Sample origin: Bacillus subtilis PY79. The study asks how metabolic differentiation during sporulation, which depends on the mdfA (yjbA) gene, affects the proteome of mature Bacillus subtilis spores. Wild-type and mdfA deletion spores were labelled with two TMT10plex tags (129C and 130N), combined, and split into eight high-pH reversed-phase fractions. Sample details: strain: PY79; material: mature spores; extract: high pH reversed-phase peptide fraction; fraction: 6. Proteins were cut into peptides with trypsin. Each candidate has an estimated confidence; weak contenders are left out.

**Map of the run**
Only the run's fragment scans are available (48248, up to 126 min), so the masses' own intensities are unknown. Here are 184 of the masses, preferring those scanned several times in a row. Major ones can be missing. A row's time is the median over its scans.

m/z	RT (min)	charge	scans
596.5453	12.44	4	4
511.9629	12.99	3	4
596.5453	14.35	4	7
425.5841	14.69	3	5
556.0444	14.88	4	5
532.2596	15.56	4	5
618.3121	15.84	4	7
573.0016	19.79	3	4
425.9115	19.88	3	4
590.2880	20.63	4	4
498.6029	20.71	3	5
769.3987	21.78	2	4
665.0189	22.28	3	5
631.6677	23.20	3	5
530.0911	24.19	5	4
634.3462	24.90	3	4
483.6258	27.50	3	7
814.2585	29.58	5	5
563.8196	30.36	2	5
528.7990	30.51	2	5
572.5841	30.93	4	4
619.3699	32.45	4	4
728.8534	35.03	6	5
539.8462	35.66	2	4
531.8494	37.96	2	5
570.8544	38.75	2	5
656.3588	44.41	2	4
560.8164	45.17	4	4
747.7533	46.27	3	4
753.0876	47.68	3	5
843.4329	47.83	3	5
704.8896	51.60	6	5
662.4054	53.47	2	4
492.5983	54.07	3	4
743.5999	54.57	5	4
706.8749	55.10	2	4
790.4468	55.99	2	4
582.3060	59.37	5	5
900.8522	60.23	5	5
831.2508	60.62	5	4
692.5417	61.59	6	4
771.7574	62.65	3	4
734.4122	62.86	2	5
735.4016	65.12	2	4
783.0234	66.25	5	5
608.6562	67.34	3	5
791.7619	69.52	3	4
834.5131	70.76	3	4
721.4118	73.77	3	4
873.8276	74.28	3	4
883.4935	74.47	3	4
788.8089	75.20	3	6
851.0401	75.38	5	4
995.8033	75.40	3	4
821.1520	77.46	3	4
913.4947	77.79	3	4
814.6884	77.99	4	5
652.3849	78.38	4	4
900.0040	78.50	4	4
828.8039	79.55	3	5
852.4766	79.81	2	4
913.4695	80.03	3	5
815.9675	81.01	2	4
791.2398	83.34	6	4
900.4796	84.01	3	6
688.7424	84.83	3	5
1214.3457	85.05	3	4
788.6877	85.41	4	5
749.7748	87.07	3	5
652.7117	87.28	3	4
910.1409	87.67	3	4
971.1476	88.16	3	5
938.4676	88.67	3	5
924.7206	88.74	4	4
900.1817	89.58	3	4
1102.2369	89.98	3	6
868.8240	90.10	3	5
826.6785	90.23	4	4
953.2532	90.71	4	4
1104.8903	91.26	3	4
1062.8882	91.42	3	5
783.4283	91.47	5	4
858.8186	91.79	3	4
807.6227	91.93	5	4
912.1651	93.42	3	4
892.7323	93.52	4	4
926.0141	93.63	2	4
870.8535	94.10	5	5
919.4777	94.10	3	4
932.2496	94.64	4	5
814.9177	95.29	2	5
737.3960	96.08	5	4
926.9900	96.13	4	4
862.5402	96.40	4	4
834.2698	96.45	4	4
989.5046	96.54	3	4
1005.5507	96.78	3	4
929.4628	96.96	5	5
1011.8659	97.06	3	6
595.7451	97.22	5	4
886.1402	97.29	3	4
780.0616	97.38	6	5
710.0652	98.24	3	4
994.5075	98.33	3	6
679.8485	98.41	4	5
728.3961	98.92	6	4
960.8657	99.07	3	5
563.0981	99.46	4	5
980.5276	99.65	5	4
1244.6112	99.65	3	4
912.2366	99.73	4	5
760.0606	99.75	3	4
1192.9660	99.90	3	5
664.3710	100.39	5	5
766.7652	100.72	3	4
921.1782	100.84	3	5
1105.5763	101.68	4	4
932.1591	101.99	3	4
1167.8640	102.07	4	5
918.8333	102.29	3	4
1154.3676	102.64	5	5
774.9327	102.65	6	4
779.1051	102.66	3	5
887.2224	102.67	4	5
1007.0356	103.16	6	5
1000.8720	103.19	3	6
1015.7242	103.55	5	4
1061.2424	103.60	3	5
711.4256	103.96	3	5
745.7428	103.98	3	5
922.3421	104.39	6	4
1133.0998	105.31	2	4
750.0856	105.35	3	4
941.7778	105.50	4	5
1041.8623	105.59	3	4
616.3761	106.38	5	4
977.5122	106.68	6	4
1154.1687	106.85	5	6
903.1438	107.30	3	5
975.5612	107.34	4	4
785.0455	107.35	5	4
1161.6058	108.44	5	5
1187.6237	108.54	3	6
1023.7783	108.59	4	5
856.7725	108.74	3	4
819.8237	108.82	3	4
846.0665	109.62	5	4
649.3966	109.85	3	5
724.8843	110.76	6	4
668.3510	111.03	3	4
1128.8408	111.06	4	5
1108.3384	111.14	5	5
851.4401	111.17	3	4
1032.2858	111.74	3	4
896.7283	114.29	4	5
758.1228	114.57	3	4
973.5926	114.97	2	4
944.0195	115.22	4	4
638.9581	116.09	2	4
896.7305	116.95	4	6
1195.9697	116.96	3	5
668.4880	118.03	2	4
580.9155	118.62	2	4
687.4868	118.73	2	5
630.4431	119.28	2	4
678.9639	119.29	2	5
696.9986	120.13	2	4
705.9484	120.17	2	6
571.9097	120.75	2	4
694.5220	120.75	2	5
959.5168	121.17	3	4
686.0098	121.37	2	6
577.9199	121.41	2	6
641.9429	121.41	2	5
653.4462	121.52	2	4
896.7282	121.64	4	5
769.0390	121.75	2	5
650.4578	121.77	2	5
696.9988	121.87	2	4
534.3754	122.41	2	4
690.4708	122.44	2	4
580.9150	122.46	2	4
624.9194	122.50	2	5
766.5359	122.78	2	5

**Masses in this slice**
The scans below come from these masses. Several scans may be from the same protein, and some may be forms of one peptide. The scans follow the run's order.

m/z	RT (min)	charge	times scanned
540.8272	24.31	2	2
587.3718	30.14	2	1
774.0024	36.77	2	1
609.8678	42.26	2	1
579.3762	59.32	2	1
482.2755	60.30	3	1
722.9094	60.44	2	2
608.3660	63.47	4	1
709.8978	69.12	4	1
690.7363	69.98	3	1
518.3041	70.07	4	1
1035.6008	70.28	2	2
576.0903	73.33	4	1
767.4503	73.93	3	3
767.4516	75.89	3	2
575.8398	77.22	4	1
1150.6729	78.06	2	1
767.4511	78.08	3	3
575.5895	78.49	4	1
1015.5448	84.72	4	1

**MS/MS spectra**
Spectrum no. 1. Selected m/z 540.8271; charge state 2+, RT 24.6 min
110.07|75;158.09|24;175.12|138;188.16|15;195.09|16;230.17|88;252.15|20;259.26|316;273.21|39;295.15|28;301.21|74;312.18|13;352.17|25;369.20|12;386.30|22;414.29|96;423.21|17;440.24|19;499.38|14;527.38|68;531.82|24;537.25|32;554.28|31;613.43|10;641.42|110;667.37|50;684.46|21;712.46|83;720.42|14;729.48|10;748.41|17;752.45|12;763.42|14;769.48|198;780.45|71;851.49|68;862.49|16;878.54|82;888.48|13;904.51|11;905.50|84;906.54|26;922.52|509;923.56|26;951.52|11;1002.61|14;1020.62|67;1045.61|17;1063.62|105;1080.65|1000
Ion assignments: 175.12 (y1 +R), 312.18 (y2 +H), 369.20 (y3 +G), 440.24 (y4 +A), 554.28 (y5 +N), 667.37 (y6 +I), 780.45 (y7 +L), 301.21 (b1 +(+229.16)-A), 414.29 (b2 +L), 527.38 (b3 +I), 641.42 (b4 +N), 712.46 (b5 +A), 769.48 (b6 +G), 906.54 (b7 +H), 158.09 (y1-NH3), 295.15 (y2-NH3), 352.17 (y3-NH3), 423.21 (y4-NH3), 537.25 (y5-NH3), 763.42 (y7-NH3), 752.45 (b6-NH3), 273.21 (a1), 386.30 (a2), 499.38 (a3), 613.43 (a4), 684.46 (a5), 878.54 (a7), 531.82 (precursor-H2O++), 1080.65 (precursor), 110.07 (Imm-H), 230.17 (whole tag)
Proposed peptide: (+229.16)-ALINAGHR
Certainty: 99%
Protein: Dihydrolipoyl dehydrogenase (pdhD, P21880)

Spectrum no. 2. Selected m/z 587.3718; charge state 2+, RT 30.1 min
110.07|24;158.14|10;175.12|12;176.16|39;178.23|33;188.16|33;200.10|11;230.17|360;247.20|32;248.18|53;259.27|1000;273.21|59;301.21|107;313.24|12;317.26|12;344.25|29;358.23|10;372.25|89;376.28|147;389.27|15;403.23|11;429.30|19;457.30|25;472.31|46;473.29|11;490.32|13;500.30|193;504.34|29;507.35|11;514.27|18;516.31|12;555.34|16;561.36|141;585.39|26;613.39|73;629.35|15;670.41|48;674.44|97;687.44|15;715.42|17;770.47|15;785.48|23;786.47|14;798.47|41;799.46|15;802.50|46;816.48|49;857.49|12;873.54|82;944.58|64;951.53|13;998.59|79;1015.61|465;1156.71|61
Ion assignments: 376.28 (y1 +K(+229.16)), 504.34 (y2 +Q), 561.36 (y3 +G), 674.44 (y4 +L), 802.50 (y5 +Q), 873.54 (y6 +A), 301.21 (b1 +(+229.16)-A), 372.25 (b2 +A), 500.30 (b3 +Q), 613.39 (b4 +L), 670.41 (b5 +G), 798.47 (b6 +Q), 785.48 (y5-NH3), 273.21 (a1), 344.25 (a2), 472.31 (a3), 585.39 (a4), 770.47 (a6), 230.17 (whole tag)
Proposed peptide: (+229.16)-AAQLGQK(+229.16)
Certainty: 99%
Protein: Dihydrolipoyl dehydrogenase (pdhD, P21880)

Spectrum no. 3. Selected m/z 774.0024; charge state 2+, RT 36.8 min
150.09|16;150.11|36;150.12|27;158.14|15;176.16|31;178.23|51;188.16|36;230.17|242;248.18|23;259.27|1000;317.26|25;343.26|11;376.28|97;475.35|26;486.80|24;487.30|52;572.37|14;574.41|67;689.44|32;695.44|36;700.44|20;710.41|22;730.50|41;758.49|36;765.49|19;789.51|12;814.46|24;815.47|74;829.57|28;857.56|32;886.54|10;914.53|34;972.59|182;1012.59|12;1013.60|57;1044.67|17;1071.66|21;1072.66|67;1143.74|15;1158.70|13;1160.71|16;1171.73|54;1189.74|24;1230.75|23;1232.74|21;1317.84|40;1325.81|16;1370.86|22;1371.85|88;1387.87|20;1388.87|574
Ion assignments: 376.28 (y1 +K(+229.16)), 475.35 (y2 +V), 574.41 (y3 +V), 689.44 (y4 +D), 758.49 (b3 +(+229.16)-GNK(+229.16)), 857.56 (b4 +V), 972.59 (b5 +D), 486.80 (b5++), 1071.66 (b6 +V), 730.50 (a3), 829.57 (a4), 230.17 (whole tag), 487.30 (b5++ isotope), 1072.66 (b6 isotope)
Proposed peptide: (+229.16)-GNK(+229.16)VDVVK(+229.16) picked at isotope +1
Certainty: 98%
Protein: Dihydrolipoyl dehydrogenase (pdhD, P21880)

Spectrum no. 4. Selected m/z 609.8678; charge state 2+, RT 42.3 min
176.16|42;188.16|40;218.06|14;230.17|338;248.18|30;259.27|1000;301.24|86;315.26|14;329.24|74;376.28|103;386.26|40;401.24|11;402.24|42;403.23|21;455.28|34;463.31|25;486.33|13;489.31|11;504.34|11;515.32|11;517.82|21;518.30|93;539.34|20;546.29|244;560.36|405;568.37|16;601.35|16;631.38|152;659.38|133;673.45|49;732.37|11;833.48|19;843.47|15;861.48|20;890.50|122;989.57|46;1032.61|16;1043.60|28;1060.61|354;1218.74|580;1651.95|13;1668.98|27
Ion assignments: 376.28 (y1 +K(+229.16)), 463.31 (y2 +S), 560.36 (y3 +P), 673.45 (y4 +I), 833.48 (y5 +C(+57.02)), 890.50 (y6 +G), 329.24 (b1 +(+229.16)-V), 386.26 (b2 +G), 546.29 (b3 +C(+57.02)), 659.38 (b4 +I), 301.24 (a1), 518.30 (a3), 631.38 (a4), 601.35 (precursor-NH3++), 1218.74 (precursor), 230.17 (whole tag)
Proposed peptide: (+229.16)-VGC(+57.02)IPSK(+229.16)
Certainty: 99%
Protein: Dihydrolipoyl dehydrogenase (pdhD, P21880)

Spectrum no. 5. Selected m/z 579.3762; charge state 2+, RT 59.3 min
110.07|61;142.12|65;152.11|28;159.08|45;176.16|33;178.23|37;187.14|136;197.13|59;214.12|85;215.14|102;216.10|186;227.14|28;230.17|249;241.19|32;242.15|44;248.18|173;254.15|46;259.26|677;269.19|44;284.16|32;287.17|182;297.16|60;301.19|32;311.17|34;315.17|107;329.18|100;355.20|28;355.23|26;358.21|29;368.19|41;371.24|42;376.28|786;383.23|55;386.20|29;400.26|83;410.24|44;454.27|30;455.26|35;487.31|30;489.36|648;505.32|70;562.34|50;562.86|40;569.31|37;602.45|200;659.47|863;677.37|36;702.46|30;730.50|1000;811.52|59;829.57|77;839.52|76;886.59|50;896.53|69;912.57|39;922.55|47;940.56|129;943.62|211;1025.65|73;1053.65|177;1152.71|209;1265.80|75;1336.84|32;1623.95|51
Ion assignments: 376.28 (y1 +K(+229.16)), 489.36 (y2 +L), 602.45 (y3 +L), 659.47 (y4 +G), 730.50 (y5 +A), 829.57 (y6 +V), 886.59 (y7 +G), 943.62 (y8 +G), 215.14 (b2 +LT), 329.18 (b4 +GG), 197.13 (b2-H2O), 254.15 (b3-H2O), 311.17 (b4-H2O), 410.24 (b5-H2O), 187.14 (a2), 301.19 (a4), 159.08 (int TG), 214.12 (int GGV), 216.10 (int TGG), 242.15 (int AGL), 315.17 (int TGGV), 355.23 (int AGLL), 230.17 (whole tag)
Proposed peptide: LTGGVAGLLK(+229.16)
Certainty: 99%
Protein: Dihydrolipoyl dehydrogenase (pdhD, P21880)

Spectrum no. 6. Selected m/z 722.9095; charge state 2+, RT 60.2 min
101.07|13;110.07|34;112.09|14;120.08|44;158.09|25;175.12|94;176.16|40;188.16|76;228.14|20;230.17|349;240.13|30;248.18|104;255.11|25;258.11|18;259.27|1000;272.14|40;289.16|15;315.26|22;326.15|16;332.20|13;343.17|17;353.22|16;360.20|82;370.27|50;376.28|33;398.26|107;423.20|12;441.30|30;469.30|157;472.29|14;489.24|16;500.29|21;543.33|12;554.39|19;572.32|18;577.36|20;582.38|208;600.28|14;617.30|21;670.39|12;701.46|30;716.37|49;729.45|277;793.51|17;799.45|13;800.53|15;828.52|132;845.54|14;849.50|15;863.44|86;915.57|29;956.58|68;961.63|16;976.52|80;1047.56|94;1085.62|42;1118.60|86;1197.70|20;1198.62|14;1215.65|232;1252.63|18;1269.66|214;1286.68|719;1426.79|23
Ion assignments: 175.12 (y1 +R), 289.16 (y2 +N), 360.20 (y3 +A), 489.24 (y4 +E), 617.30 (y5 +Q), 716.37 (y6 +V), 863.44 (y7 +F), 976.52 (y8 +L), 1047.56 (y9 +A), 1118.60 (y10 +A), 398.26 (b2 +(+229.16)-PA), 469.30 (b3 +A), 582.38 (b4 +L), 729.45 (b5 +F), 828.52 (b6 +V), 956.58 (b7 +Q), 1085.62 (b8 +E), 158.09 (y1-NH3), 272.14 (y2-NH3), 343.17 (y3-NH3), 600.28 (y5-NH3), 370.27 (a2), 441.30 (a3), 554.39 (a4), 701.46 (a5), 800.53 (a6), 332.20 (int ALF), 101.07 (Imm-Q), 112.09 (Imm-R-NH3), 120.08 (Imm-F), 230.17 (whole tag)
Proposed peptide: (+229.16)-PAALFVQEANR
Certainty: 99%
Protein: HPr-like protein Crh (crh, O06976)

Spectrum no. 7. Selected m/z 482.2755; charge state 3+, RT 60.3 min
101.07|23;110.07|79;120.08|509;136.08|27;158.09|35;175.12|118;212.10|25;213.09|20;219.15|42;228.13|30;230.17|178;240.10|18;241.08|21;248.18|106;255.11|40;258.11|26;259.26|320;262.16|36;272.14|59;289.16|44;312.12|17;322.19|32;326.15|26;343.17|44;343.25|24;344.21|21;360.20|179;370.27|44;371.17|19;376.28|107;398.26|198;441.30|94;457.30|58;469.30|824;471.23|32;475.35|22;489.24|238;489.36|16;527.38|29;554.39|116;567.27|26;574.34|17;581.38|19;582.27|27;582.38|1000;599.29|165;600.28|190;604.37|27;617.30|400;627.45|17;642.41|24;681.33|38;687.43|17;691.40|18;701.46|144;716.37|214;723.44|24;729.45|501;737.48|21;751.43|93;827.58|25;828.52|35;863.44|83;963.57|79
The same neutral mass as scan 6, at another charge and at about the same time. Recurring here: scan 6's b6, y1, y2, y3, y4, y5, y6 and y7.
Ion assignments: 175.12 (y1 +R), 289.16 (y2 +N), 360.20 (y3 +A), 489.24 (y4 +E), 617.30 (y5 +Q), 716.37 (y6 +V), 863.44 (y7 +F), 398.26 (b2 +(+229.16)-PA), 469.30 (b3 +A), 582.38 (b4 +L), 729.45 (b5 +F), 828.52 (b6 +V), 158.09 (y1-NH3), 272.14 (y2-NH3), 343.17 (y3-NH3), 471.23 (y4-H2O), 599.29 (y5-H2O), 600.28 (y5-NH3), 370.27 (a2), 441.30 (a3), 554.39 (a4), 701.46 (a5), 228.13 (int VQ), 240.10 (int QE-H2O), 258.11 (int QE), 101.07 (Imm-Q), 120.08 (Imm-F), 230.17 (whole tag)
Proposed peptide: (+229.16)-PAALFVQEANR
Certainty: 99%
Protein: HPr-like protein Crh (crh, O06976)

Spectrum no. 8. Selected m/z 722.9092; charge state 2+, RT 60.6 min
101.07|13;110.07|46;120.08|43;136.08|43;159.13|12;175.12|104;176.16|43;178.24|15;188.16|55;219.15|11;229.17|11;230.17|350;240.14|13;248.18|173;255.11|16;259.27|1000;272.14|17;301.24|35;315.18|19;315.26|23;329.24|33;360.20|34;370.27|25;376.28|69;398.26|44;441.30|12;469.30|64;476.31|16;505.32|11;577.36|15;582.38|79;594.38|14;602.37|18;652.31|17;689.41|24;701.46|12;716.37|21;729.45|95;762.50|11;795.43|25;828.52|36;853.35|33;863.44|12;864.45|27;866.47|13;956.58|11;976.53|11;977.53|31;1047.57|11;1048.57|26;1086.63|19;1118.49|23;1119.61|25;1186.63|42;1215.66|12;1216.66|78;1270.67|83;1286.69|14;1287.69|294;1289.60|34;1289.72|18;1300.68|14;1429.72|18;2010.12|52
The same precursor as scan 6 and at about the same time. The peaks in common include that scan's b6, b7, y1, y3, y6, y7, y8 and y9.
Ion assignments: 175.12 (y1 +R), 360.20 (y3 +AN), 716.37 (y6 +VQE), 863.44 (y7 +F), 976.53 (y8 +L), 1047.57 (y9 +A), 398.26 (b2 +(+229.16)-PA), 469.30 (b3 +A), 582.38 (b4 +L), 729.45 (b5 +F), 828.52 (b6 +V), 956.58 (b7 +Q), 272.14 (y2-NH3), 370.27 (a2), 441.30 (a3), 701.46 (a5), 101.07 (Imm-Q), 120.08 (Imm-F), 230.17 (whole tag)
Proposed peptide: (+229.16)-PAALFVQEANR
Certainty: 99%
Protein: HPr-like protein Crh (crh, O06976)

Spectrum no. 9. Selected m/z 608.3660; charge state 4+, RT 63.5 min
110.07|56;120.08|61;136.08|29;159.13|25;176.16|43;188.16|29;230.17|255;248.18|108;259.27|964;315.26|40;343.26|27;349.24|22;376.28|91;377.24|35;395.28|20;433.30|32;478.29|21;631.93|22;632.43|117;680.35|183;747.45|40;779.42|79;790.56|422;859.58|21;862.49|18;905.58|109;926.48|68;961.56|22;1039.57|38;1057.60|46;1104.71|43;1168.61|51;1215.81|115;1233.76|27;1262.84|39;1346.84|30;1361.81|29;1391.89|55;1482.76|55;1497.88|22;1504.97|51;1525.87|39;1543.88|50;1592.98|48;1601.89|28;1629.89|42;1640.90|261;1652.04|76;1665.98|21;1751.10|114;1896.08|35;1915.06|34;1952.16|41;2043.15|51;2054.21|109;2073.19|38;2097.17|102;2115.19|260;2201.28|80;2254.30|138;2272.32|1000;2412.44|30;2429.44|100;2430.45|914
Ion assignments: 376.28 (y1 +K(+229.16)), 790.56 (y3 +GK(+229.16)), 905.58 (y4 +D), 1262.84 (y5 +K(+229.16)), 631.93 (y5++), 1391.89 (y6 +E), 1504.97 (y7 +L), 1652.04 (y8 +F), 1751.10 (y9 +V), 2054.21 (y12 +TSD), 377.24 (b1 +(+229.16)-F), 478.29 (b2 +T), 680.35 (b4 +SD), 779.42 (b5 +V), 926.48 (b6 +F), 1039.57 (b7 +L), 1168.61 (b8 +E), 1525.87 (b9 +K(+229.16)), 1640.90 (b10 +D), 349.24 (a1), 1497.88 (a9), 2430.45 (precursor), 120.08 (Imm-F), 230.17 (whole tag)
Proposed peptide: (+229.16)-FTSDVFLEK(+229.16)DGK(+229.16)K(+229.16)
Certainty: 99%
Protein: HPr-like protein Crh (crh, O06976)

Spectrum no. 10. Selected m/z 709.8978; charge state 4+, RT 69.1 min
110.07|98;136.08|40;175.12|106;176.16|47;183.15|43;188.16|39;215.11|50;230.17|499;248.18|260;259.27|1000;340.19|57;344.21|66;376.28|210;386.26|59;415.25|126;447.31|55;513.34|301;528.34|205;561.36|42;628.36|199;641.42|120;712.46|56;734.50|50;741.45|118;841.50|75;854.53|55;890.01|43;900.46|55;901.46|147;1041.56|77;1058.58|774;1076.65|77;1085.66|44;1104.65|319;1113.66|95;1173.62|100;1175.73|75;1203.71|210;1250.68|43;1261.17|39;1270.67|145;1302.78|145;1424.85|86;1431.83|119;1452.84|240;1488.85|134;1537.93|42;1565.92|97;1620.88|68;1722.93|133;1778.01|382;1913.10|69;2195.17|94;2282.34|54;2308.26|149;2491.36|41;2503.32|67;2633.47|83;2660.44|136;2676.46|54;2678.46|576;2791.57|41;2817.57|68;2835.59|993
Ion assignments: 175.12 (y1 +R), 1058.58 (y6), 1173.62 (y7 +N(+0.98)), 1270.67 (y8 +P), 1722.93 (y12), 2195.17 (y17), 2308.26 (y18 +I), 344.21 (b1 +(+229.16)-N), 415.25 (b2 +A), 528.34 (b3 +I), 641.42 (b4 +I), 712.46 (b5 +A), 1113.66 (b9), 1452.84 (b12 +PIE), 1565.92 (b13 +L), 1778.01 (b15 +PN(+0.98)), 2282.34 (b17 +FK(+229.16)), 1041.56 (y6-NH3), 1085.66 (a9), 1424.85 (a12), 1537.93 (a13), 2835.59 (precursor), 340.19 (int PIE), 136.08 (Imm-Y), 230.17 (whole tag)
Proposed peptide: (+229.16)-NAIIATGSRPIELPN(+0.98)FK(+229.16)YSER picked at isotope +1
Certainty: 55%
Protein: Dihydrolipoyl dehydrogenase (pdhD, P21880), if the peptide is right

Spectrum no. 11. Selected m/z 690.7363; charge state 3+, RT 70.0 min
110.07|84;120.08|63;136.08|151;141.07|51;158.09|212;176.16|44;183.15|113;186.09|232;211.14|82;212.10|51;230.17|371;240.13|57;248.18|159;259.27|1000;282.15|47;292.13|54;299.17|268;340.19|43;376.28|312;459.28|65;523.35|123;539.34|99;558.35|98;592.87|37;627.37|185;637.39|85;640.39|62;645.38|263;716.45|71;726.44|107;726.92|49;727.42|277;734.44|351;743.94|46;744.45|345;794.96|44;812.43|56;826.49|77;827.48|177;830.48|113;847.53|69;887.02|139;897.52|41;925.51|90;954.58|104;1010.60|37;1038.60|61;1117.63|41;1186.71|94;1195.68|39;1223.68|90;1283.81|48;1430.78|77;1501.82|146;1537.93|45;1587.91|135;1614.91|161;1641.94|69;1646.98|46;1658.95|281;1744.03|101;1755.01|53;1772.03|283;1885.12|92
Ion assignments: 376.28 (y1 +K(+229.16)), 523.35 (y2 +F), 637.39 (y3 +N), 734.44 (y4 +P), 847.53 (y5 +L), 1186.71 (y8 +PIE), 743.94 (y11++ +GSR), 1587.91 (y12 +T), 1658.95 (y13 +A), 1772.03 (y14 +I), 1885.12 (y15 +I), 186.09 (b2 +NA), 299.17 (b3 +I), 1223.68 (b12), 1755.01 (y14-NH3), 282.15 (b3-NH3), 158.09 (a2), 1195.68 (a12), 340.19 (int PIE), 120.08 (Imm-F), 230.17 (whole tag)
Proposed peptide: NAIIATGSRPIELPNFK(+229.16)
Certainty: 99%
Protein: Dihydrolipoyl dehydrogenase (pdhD, P21880)

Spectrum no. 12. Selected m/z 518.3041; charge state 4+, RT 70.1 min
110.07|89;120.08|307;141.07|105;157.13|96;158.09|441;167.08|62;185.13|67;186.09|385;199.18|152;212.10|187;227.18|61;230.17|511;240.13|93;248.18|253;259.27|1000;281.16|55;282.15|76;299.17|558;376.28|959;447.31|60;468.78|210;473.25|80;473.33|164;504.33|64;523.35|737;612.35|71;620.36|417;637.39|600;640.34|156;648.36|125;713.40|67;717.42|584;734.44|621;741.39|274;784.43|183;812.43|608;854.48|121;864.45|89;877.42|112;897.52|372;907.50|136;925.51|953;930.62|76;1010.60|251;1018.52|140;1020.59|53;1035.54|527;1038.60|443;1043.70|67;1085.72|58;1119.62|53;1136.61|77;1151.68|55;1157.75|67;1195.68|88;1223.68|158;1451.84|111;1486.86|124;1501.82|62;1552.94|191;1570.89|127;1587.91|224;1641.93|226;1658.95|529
Same neutral mass as scan 11, at another charge and at about the same time. The peaks in common include scan 11's b3, b12, y1, y2, y3, y4, y12 and y13.
Ion assignments: 376.28 (y1 +K(+229.16)), 523.35 (y2 +F), 637.39 (y3 +N), 734.44 (y4 +P), 1486.86 (y11), 1587.91 (y12 +T), 1658.95 (y13 +A), 186.09 (b2 +NA), 299.17 (b3 +I), 1223.68 (b12), 612.35 (b12++), 717.42 (b14++ +LP), 620.36 (y3-NH3), 1570.89 (y12-NH3), 1641.93 (y13-NH3), 281.16 (b3-H2O), 282.15 (b3-NH3), 158.09 (a2), 1195.68 (a12), 157.13 (int AI-CO), 185.13 (int AI), 199.18 (int II-CO), 212.10 (int PN), 227.18 (int II), 120.08 (Imm-F), 230.17 (whole tag)
Proposed peptide: NAIIATGSRPIELPNFK(+229.16)
Certainty: 99%
Protein: Dihydrolipoyl dehydrogenase (pdhD, P21880)

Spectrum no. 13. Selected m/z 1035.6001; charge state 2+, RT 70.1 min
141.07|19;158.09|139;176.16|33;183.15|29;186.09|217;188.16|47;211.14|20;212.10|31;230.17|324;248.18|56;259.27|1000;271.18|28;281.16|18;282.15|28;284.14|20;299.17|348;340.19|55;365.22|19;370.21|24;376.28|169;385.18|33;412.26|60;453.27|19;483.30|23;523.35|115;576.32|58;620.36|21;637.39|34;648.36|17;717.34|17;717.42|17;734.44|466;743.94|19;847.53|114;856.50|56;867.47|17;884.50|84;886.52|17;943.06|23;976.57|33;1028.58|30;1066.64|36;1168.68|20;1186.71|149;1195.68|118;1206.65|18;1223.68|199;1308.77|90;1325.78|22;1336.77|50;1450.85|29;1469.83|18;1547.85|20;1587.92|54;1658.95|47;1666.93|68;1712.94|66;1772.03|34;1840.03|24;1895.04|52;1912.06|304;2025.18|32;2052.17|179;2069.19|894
The same neutral mass as scan 11, in a different charge state and at about the same time. Shared peaks include that scan's y3, y4, y5, y8, y11++, y12, y13 and y14.
Ion assignments: 376.28 (y1 +K(+229.16)), 523.35 (y2 +F), 637.39 (y3 +N), 734.44 (y4 +P), 847.53 (y5 +L), 976.57 (y6 +E), 1186.71 (y8 +PI), 743.94 (y11++ +GSR), 1587.92 (y12 +T), 1658.95 (y13 +A), 1772.03 (y14 +I), 886.52 (y14++), 943.06 (y15++ +I), 186.09 (b2 +NA), 299.17 (b3 +I), 412.26 (b4 +I), 483.30 (b5 +A), 884.50 (b9), 1223.68 (b12 +PIE), 1336.77 (b13 +L), 1547.85 (b15 +PN), 620.36 (y3-NH3), 1325.78 (y9-NH3), 1469.83 (y11-NH3), 281.16 (b3-H2O), 282.15 (b3-NH3), 867.47 (b9-NH3), 1206.65 (b12-NH3), 158.09 (a2), 271.18 (a3), 856.50 (a9), 1195.68 (a12), 1308.77 (a13), 183.15 (int PI-CO), 211.14 (int PI), 212.10 (int PN), 340.19 (int PIE), 453.27 (int PIEL), 230.17 (whole tag)
Proposed peptide: NAIIATGSRPIELPNFK(+229.16)
Certainty: 99%
Protein: Dihydrolipoyl dehydrogenase (pdhD, P21880)

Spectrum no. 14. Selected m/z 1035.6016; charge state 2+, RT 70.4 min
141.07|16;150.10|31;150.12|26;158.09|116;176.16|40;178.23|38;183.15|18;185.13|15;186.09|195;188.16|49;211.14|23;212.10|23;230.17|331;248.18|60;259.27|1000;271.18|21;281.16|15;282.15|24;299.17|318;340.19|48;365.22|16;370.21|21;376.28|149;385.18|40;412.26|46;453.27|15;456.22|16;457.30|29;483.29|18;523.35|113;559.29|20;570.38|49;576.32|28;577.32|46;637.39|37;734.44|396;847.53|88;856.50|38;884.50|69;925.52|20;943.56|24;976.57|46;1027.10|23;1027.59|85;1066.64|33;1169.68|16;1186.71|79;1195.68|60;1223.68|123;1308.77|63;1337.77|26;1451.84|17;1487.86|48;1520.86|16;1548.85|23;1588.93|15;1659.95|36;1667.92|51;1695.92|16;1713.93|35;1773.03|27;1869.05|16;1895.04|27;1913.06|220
Same neutral mass as scan 12, at another charge and at about the same time. Shared peaks include that scan's b2, b3, b12, y1, y2, y3 and y4.
Ion assignments: 376.28 (y1 +K(+229.16)), 523.35 (y2 +F), 637.39 (y3 +N), 734.44 (y4 +P), 847.53 (y5 +L), 976.57 (y6 +E), 1186.71 (y8 +PI), 186.09 (b2 +NA), 299.17 (b3 +I), 412.26 (b4 +I), 483.29 (b5 +A), 884.50 (b9), 1223.68 (b12 +PIE), 1169.68 (y8-NH3), 281.16 (b3-H2O), 282.15 (b3-NH3), 158.09 (a2), 271.18 (a3), 856.50 (a9), 1195.68 (a12), 340.19 (int PIE), 453.27 (int PIEL), 230.17 (whole tag)
Proposed peptide: NAIIATGSRPIELPNFK(+229.16)
Certainty: 99%
Protein: Dihydrolipoyl dehydrogenase (pdhD, P21880)

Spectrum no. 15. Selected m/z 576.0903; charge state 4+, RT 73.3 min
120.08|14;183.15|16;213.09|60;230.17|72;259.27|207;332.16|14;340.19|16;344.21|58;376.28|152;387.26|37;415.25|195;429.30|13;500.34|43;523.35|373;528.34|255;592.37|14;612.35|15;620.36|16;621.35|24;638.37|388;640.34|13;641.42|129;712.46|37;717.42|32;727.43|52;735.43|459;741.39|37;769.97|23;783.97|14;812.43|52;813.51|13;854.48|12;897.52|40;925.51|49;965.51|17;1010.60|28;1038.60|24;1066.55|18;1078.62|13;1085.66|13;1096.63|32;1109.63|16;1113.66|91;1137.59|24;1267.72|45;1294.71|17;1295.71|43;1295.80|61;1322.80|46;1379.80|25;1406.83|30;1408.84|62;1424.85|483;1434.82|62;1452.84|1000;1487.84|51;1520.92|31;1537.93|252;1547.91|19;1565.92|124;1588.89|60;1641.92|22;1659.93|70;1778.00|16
Ion assignments: 376.28 (y1 +K(+229.16)), 523.35 (y2 +F), 638.37 (y3 +N(+0.98)), 735.43 (y4 +P), 1487.84 (y11), 1588.89 (y12 +T), 1659.93 (y13 +A), 344.21 (b1 +(+229.16)-N), 415.25 (b2 +A), 528.34 (b3 +I), 641.42 (b4 +I), 712.46 (b5 +A), 813.51 (b6 +T), 1113.66 (b9 +GSR), 1452.84 (b12 +PIE), 1565.92 (b13 +L), 1778.00 (b15 +PN(+0.98)), 620.36 (y3-H2O), 621.35 (y3-NH3), 717.42 (y4-H2O), 1641.92 (y13-H2O), 1096.63 (b9-NH3), 1434.82 (b12-H2O), 1547.91 (b13-H2O), 387.26 (a2), 500.34 (a3), 1085.66 (a9), 1424.85 (a12), 1537.93 (a13), 213.09 (int PN(+0.98)), 340.19 (int PIE), 120.08 (Imm-F), 230.17 (whole tag)
Proposed peptide: (+229.16)-NAIIATGSRPIELPN(+0.98)FK(+229.16) picked at isotope +1
Certainty: 90%
Protein: Dihydrolipoyl dehydrogenase (pdhD, P21880)

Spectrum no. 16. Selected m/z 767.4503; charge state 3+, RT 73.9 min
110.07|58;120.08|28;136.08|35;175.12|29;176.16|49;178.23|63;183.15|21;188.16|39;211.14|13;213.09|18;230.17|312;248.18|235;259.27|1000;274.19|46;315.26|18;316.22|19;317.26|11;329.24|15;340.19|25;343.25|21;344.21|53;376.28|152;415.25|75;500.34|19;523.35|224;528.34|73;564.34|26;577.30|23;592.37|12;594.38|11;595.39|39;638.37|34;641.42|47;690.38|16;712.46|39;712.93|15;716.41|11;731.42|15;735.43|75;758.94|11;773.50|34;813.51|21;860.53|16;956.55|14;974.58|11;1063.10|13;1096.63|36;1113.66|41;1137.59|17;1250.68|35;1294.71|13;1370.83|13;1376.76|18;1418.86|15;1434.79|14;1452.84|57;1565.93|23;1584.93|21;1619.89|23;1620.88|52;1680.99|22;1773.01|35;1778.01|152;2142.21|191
Against scan 13, this peptide measures about 230.14 Da heavier. The peaks in common include scan 13's y1 and y2. Moved by the same mass: scan 13's b15 to 1778.01.
Ion assignments: 376.28 (y1 +K(+229.16)), 523.35 (y2 +F), 638.37 (y3 +N(+0.98)), 735.43 (y4 +P), 1773.01 (y14), 344.21 (b1 +(+229.16)-N), 415.25 (b2 +A), 528.34 (b3 +I), 641.42 (b4 +I), 712.46 (b5 +A), 813.51 (b6 +T), 1113.66 (b9 +GSR), 1452.84 (b12 +PIE), 1565.93 (b13 +L), 1778.01 (b15 +PN(+0.98)), 1096.63 (b9-NH3), 316.22 (a1), 500.34 (a3), 340.19 (int PIE), 120.08 (Imm-F), 230.17 (whole tag)
Proposed peptide: (+229.16)-NAIIATGSRPIELPN(+0.98)FK(+229.16)
Certainty: 99%
Protein: Dihydrolipoyl dehydrogenase (pdhD, P21880)

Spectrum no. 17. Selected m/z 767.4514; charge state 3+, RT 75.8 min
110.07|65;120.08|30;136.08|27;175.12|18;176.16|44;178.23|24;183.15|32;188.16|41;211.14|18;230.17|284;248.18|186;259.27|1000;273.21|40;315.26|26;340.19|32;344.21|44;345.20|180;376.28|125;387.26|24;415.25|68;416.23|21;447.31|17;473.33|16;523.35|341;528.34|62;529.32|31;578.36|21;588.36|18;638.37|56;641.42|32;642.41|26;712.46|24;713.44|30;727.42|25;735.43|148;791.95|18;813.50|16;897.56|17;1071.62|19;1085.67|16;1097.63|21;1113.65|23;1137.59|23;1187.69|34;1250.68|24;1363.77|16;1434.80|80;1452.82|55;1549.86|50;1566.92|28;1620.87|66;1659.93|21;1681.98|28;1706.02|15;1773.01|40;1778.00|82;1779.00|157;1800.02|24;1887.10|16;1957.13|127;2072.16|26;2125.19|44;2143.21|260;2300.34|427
The same precursor as scan 16, but 2 min later. Shared peaks include that scan's b6, b9, b15, y1, y2, y3, y4 and y14.
Ion assignments: 376.28 (y1 +K(+229.16)), 523.35 (y2 +F), 638.37 (y3 +N(+0.98)), 735.43 (y4 +P), 1187.69 (y8), 1659.93 (y13), 1773.01 (y14 +I), 1957.13 (y16 +AI), 344.21 (b1 +(+229.16)-N), 415.25 (b2 +A), 528.34 (b3 +I), 641.42 (b4 +I), 712.46 (b5 +A), 813.50 (b6 +T), 1113.65 (b9 +GSR), 1778.00 (b15), 387.26 (a2), 1085.67 (a9), 2300.34 (precursor), 340.19 (int PIE), 120.08 (Imm-F), 230.17 (whole tag), 1779.00 (b15 isotope)
Proposed peptide: (+229.16)-NAIIATGSRPIELPN(+0.98)FK(+229.16)
Certainty: 99%
Protein: Dihydrolipoyl dehydrogenase (pdhD, P21880)

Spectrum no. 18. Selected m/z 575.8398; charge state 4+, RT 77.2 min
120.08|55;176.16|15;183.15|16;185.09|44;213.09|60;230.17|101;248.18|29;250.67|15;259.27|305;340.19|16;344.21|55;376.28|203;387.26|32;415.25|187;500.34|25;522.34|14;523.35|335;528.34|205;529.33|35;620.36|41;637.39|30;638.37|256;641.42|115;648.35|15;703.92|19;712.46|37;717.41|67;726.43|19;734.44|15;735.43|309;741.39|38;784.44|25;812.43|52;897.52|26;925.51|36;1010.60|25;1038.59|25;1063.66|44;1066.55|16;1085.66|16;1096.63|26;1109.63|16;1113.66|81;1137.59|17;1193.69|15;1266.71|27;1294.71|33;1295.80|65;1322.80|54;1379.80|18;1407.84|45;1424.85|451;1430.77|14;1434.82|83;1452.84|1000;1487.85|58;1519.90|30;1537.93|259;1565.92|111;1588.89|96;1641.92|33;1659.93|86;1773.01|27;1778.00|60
Same neutral mass as scan 16, in a different charge state, but 3 min later. Recurring here: scan 16's b12, b13, b15, y1, y2, y3, y4 and y14.
Ion assignments: 376.28 (y1 +K(+229.16)), 523.35 (y2 +F), 638.37 (y3 +N(+0.98)), 735.43 (y4 +P), 1487.85 (y11), 1588.89 (y12 +T), 1659.93 (y13 +A), 1773.01 (y14 +I), 344.21 (b1 +(+229.16)-N), 415.25 (b2 +A), 528.34 (b3 +I), 641.42 (b4 +I), 712.46 (b5 +A), 1113.66 (b9), 1452.84 (b12 +PIE), 1565.92 (b13 +L), 1778.00 (b15 +PN(+0.98)), 620.36 (y3-H2O), 717.41 (y4-H2O), 1641.92 (y13-H2O), 1096.63 (b9-NH3), 1193.69 (b10-NH3), 1434.82 (b12-H2O), 387.26 (a2), 500.34 (a3), 1085.66 (a9), 1424.85 (a12), 1537.93 (a13), 185.09 (int PN(+0.98)-CO), 213.09 (int PN(+0.98)), 340.19 (int PIE), 120.08 (Imm-F), 230.17 (whole tag)
Proposed peptide: (+229.16)-NAIIATGSRPIELPN(+0.98)FK(+229.16)
Certainty: 98%
Protein: Dihydrolipoyl dehydrogenase (pdhD, P21880)

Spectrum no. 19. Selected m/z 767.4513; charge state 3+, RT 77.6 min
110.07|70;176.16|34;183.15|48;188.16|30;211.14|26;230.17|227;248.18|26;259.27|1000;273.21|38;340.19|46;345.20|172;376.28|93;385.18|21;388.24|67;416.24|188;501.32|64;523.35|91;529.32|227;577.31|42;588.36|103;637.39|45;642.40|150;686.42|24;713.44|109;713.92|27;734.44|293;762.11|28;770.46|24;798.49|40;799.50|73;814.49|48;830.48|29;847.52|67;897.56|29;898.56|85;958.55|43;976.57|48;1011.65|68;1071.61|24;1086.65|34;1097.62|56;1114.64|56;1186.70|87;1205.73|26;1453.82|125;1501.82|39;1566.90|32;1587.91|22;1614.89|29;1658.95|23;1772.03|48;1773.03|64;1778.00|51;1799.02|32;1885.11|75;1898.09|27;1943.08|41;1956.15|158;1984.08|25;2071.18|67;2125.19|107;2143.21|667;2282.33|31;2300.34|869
The same precursor as scan 17, but 2 min later. A modification may sit on another residue here, which would move the fragments between the two sites. Recurring here: that scan's b15, y1 and y2.
Ion assignments: 376.28 (y1 +K(+229.16)), 523.35 (y2 +F), 637.39 (y3 +N), 734.44 (y4 +P), 847.52 (y5 +L), 976.57 (y6 +E), 1186.70 (y8 +PI), 1587.91 (y12), 1658.95 (y13 +A), 1772.03 (y14 +I), 1885.11 (y15 +I), 1956.15 (y16 +A), 345.20 (b1 +(+229.16)-N(+0.98)), 416.24 (b2 +A), 529.32 (b3 +I), 642.40 (b4 +I), 713.44 (b5 +A), 814.49 (b6 +T), 958.55 (b8 +GS), 1114.64 (b9 +R), 1453.82 (b12 +PIE), 1566.90 (b13 +L), 1778.00 (b15 +PN), 1097.62 (b9-NH3), 388.24 (a2), 501.32 (a3), 1086.65 (a9), 2300.34 (precursor), 340.19 (int PIE), 230.17 (whole tag), 1773.03 (y14 isotope)
Proposed peptide: (+229.16)-N(+0.98)AIIATGSRPIELPNFK(+229.16)
Certainty: 99%
Protein: Dihydrolipoyl dehydrogenase (pdhD, P21880)

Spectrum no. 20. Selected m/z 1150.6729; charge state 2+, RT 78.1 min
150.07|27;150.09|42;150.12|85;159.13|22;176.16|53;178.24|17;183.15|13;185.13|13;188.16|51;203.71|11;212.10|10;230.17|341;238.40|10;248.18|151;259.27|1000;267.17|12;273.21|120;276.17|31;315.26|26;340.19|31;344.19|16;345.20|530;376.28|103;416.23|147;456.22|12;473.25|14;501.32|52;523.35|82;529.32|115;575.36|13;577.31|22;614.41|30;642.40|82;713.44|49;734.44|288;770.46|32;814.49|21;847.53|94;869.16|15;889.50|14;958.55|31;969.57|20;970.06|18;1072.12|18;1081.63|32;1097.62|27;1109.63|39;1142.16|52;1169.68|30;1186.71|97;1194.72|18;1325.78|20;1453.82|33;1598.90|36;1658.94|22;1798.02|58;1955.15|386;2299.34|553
Same neutral mass as scan 19, at another charge and at about the same time. The peaks in common include that scan's b8, b12, y1, y2, y4, y5, y8 and y13.
Ion assignments: 376.28 (y1 +K(+229.16)), 523.35 (y2 +F), 734.44 (y4 +PN), 847.53 (y5 +L), 1186.71 (y8 +PIE), 1658.94 (y13), 345.20 (b1 +(+229.16)-N(+0.98)), 416.23 (b2 +A), 529.32 (b3 +I), 642.40 (b4 +I), 713.44 (b5 +A), 814.49 (b6 +T), 958.55 (b8 +GS), 1453.82 (b12), 1169.68 (y8-NH3), 1325.78 (y9-NH3), 969.57 (y16-H2O++), 970.06 (y16-NH3++), 1097.62 (b9-NH3), 501.32 (a3), 614.41 (a4), 1142.16 (precursor-NH3++), 340.19 (int PIE), 230.17 (whole tag)
Proposed peptide: (+229.16)-N(+0.98)AIIATGSRPIELPNFK(+229.16)
Certainty: 99%
Protein: Dihydrolipoyl dehydrogenase (pdhD, P21880)

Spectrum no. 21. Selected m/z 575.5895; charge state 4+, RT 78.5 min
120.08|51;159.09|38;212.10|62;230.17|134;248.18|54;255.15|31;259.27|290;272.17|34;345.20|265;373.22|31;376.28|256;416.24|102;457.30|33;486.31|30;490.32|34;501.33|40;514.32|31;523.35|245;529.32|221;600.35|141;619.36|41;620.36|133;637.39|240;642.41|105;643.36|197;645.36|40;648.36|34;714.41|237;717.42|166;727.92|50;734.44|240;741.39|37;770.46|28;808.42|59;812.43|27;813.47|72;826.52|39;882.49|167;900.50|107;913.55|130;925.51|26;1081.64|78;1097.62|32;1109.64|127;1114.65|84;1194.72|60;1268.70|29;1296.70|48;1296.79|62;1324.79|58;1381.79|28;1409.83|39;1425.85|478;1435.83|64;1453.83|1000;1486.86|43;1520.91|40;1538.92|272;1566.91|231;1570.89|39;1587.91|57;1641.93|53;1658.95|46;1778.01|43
Relative to scan 14, the neutral mass is about 229.14 Da heavier. Recurring here: that scan's y1, y2, y3 and y4.
Ion assignments: 376.28 (y1 +K(+229.16)), 523.35 (y2 +F), 637.39 (y3 +N), 734.44 (y4 +P), 1486.86 (y11), 1587.91 (y12 +T), 1658.95 (y13 +A), 620.36 (y3-NH3), 717.42 (y4-NH3), 1324.79 (y9-H2O), 1570.89 (y12-NH3), 1641.93 (y13-NH3), 1435.83 (b12-NH3), 120.08 (Imm-F), 230.17 (whole tag)
Proposed peptide: (+229.16)-NAIIATGSRPIELPNFK(+229.16)
Certainty: 90%
Protein: Dihydrolipoyl dehydrogenase (pdhD, P21880)

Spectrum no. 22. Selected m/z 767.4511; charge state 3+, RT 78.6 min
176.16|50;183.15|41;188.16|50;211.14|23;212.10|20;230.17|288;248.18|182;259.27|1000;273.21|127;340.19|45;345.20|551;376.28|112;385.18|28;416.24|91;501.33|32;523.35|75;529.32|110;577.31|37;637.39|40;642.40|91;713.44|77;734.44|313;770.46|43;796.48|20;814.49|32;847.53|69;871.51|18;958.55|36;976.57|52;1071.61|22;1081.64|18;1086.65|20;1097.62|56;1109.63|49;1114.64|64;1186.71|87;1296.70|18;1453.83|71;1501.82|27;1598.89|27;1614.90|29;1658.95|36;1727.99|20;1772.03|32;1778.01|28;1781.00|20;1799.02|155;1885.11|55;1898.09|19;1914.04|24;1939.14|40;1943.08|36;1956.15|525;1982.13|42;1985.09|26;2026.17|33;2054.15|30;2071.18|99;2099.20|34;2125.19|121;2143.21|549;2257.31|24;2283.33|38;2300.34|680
Same neutral mass as scan 20, in a different charge state. Shared peaks include that scan's b8, b12, y1, y2, y4, y5, y8 and y13.
Ion assignments: 376.28 (y1 +K(+229.16)), 523.35 (y2 +F), 637.39 (y3 +N), 734.44 (y4 +P), 847.53 (y5 +L), 976.57 (y6 +E), 1186.71 (y8 +PI), 1658.95 (y13), 1772.03 (y14 +I), 1885.11 (y15 +I), 1956.15 (y16 +A), 345.20 (b1 +(+229.16)-N(+0.98)), 416.24 (b2 +A), 529.32 (b3 +I), 642.40 (b4 +I), 713.44 (b5 +A), 814.49 (b6 +T), 871.51 (b7 +G), 958.55 (b8 +S), 1114.64 (b9 +R), 1453.83 (b12 +PIE), 1778.01 (b15 +LPN), 1939.14 (y16-NH3), 796.48 (b6-H2O), 1097.62 (b9-NH3), 501.33 (a3), 1086.65 (a9), 2300.34 (precursor), 340.19 (int PIE), 230.17 (whole tag)
Proposed peptide: (+229.16)-N(+0.98)AIIATGSRPIELPNFK(+229.16)
Certainty: 99%
Protein: Dihydrolipoyl dehydrogenase (pdhD, P21880)

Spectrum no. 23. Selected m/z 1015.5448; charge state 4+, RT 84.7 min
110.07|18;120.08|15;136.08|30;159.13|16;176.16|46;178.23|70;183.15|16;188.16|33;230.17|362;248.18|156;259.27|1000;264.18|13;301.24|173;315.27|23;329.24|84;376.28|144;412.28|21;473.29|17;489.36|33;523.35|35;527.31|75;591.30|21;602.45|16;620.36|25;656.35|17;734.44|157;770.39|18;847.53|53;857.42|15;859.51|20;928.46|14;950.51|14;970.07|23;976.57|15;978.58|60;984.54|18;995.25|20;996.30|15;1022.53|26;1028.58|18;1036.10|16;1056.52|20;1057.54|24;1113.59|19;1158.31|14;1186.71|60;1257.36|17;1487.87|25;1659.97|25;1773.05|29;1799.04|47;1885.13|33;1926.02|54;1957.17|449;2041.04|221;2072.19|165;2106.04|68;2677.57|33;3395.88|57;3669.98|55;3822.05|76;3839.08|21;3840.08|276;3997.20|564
Against scan 21, this peptide measures about 1759.82 Da heavier. Shared peaks include that scan's y1, y2 and y4.
Ion assignments: 376.28 (y1 +K(+229.16)), 523.35 (y2 +F), 734.44 (y4 +PN), 847.53 (y5 +L), 976.57 (y6 +E), 1186.71 (y8 +PI), 1885.13 (y15), 978.58 (y16++ +A), 329.24 (b1 +(+229.16)-V), 591.30 (b3 +M(+15.99)D), 620.36 (y3-NH3), 970.07 (y16-NH3++), 412.28 (b2-CH4SO), 527.31 (b3-CH4SO), 656.35 (b4-CH4SO), 770.39 (b5-CH4SO), 857.42 (b6-CH4SO), 928.46 (b7-CH4SO), 1056.52 (b8-CH4SO), 1926.02 (b13-CH4SO), 301.24 (a1), 120.08 (Imm-F), 136.08 (Imm-Y), 230.17 (whole tag)
Proposed peptide: (+229.16)-VM(+15.99)DENSAQTYTFK(+229.16)NAIIATGSRPIELPNFK(+229.16)
Certainty: 90%
Protein: Dihydrolipoyl dehydrogenase (pdhD, P21880)

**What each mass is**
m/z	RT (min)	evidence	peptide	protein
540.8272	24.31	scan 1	(+229.16)-ALINAGHR	pdhD
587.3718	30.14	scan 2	(+229.16)-AAQLGQK(+229.16)	pdhD
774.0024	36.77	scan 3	(+229.16)-GNK(+229.16)VDVVK(+229.16) picked at isotope +1	pdhD
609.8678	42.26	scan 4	(+229.16)-VGC(+57.02)IPSK(+229.16)	pdhD
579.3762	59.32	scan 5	LTGGVAGLLK(+229.16)	pdhD
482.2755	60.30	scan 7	(+229.16)-PAALFVQEANR	crh
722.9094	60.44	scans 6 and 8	(+229.16)-PAALFVQEANR	crh
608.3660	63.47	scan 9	(+229.16)-FTSDVFLEK(+229.16)DGK(+229.16)K(+229.16)	crh
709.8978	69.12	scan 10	(+229.16)-NAIIATGSRPIELPN(+0.98)FK(+229.16)YSER picked at isotope +1 (uncertain)	pdhD, if the peptide is right
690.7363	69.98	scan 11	NAIIATGSRPIELPNFK(+229.16)	pdhD
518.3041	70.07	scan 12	NAIIATGSRPIELPNFK(+229.16)	pdhD
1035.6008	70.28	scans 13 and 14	NAIIATGSRPIELPNFK(+229.16)	pdhD
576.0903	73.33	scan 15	(+229.16)-NAIIATGSRPIELPN(+0.98)FK(+229.16) picked at isotope +1	pdhD
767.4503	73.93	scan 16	(+229.16)-NAIIATGSRPIELPN(+0.98)FK(+229.16)	pdhD
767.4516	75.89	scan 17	(+229.16)-NAIIATGSRPIELPN(+0.98)FK(+229.16)	pdhD
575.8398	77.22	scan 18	(+229.16)-NAIIATGSRPIELPN(+0.98)FK(+229.16)	pdhD
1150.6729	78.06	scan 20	(+229.16)-N(+0.98)AIIATGSRPIELPNFK(+229.16)	pdhD
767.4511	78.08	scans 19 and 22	(+229.16)-N(+0.98)AIIATGSRPIELPNFK(+229.16)	pdhD
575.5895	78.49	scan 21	(+229.16)-NAIIATGSRPIELPNFK(+229.16)	pdhD
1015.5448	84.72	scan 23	(+229.16)-VM(+15.99)DENSAQTYTFK(+229.16)NAIIATGSRPIELPNFK(+229.16)	pdhD

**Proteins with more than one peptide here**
- Scans 1, 2, 3, 4, 5, 11, 12, 13, 14, 15, 16, 17, 18, 19, 20, 21, 22 and 23: 7 peptides of Dihydrolipoyl dehydrogenase (pdhD, P21880). These scans cover residues 28-34, 50-64, 99-116 and 129-158 of its 470 residues. Scan 10 may belong here too.
- Scans 6, 7, 8 and 9: 2 peptides of HPr-like protein Crh (crh, O06976). These scans cover residues 18-41 of its 85 residues.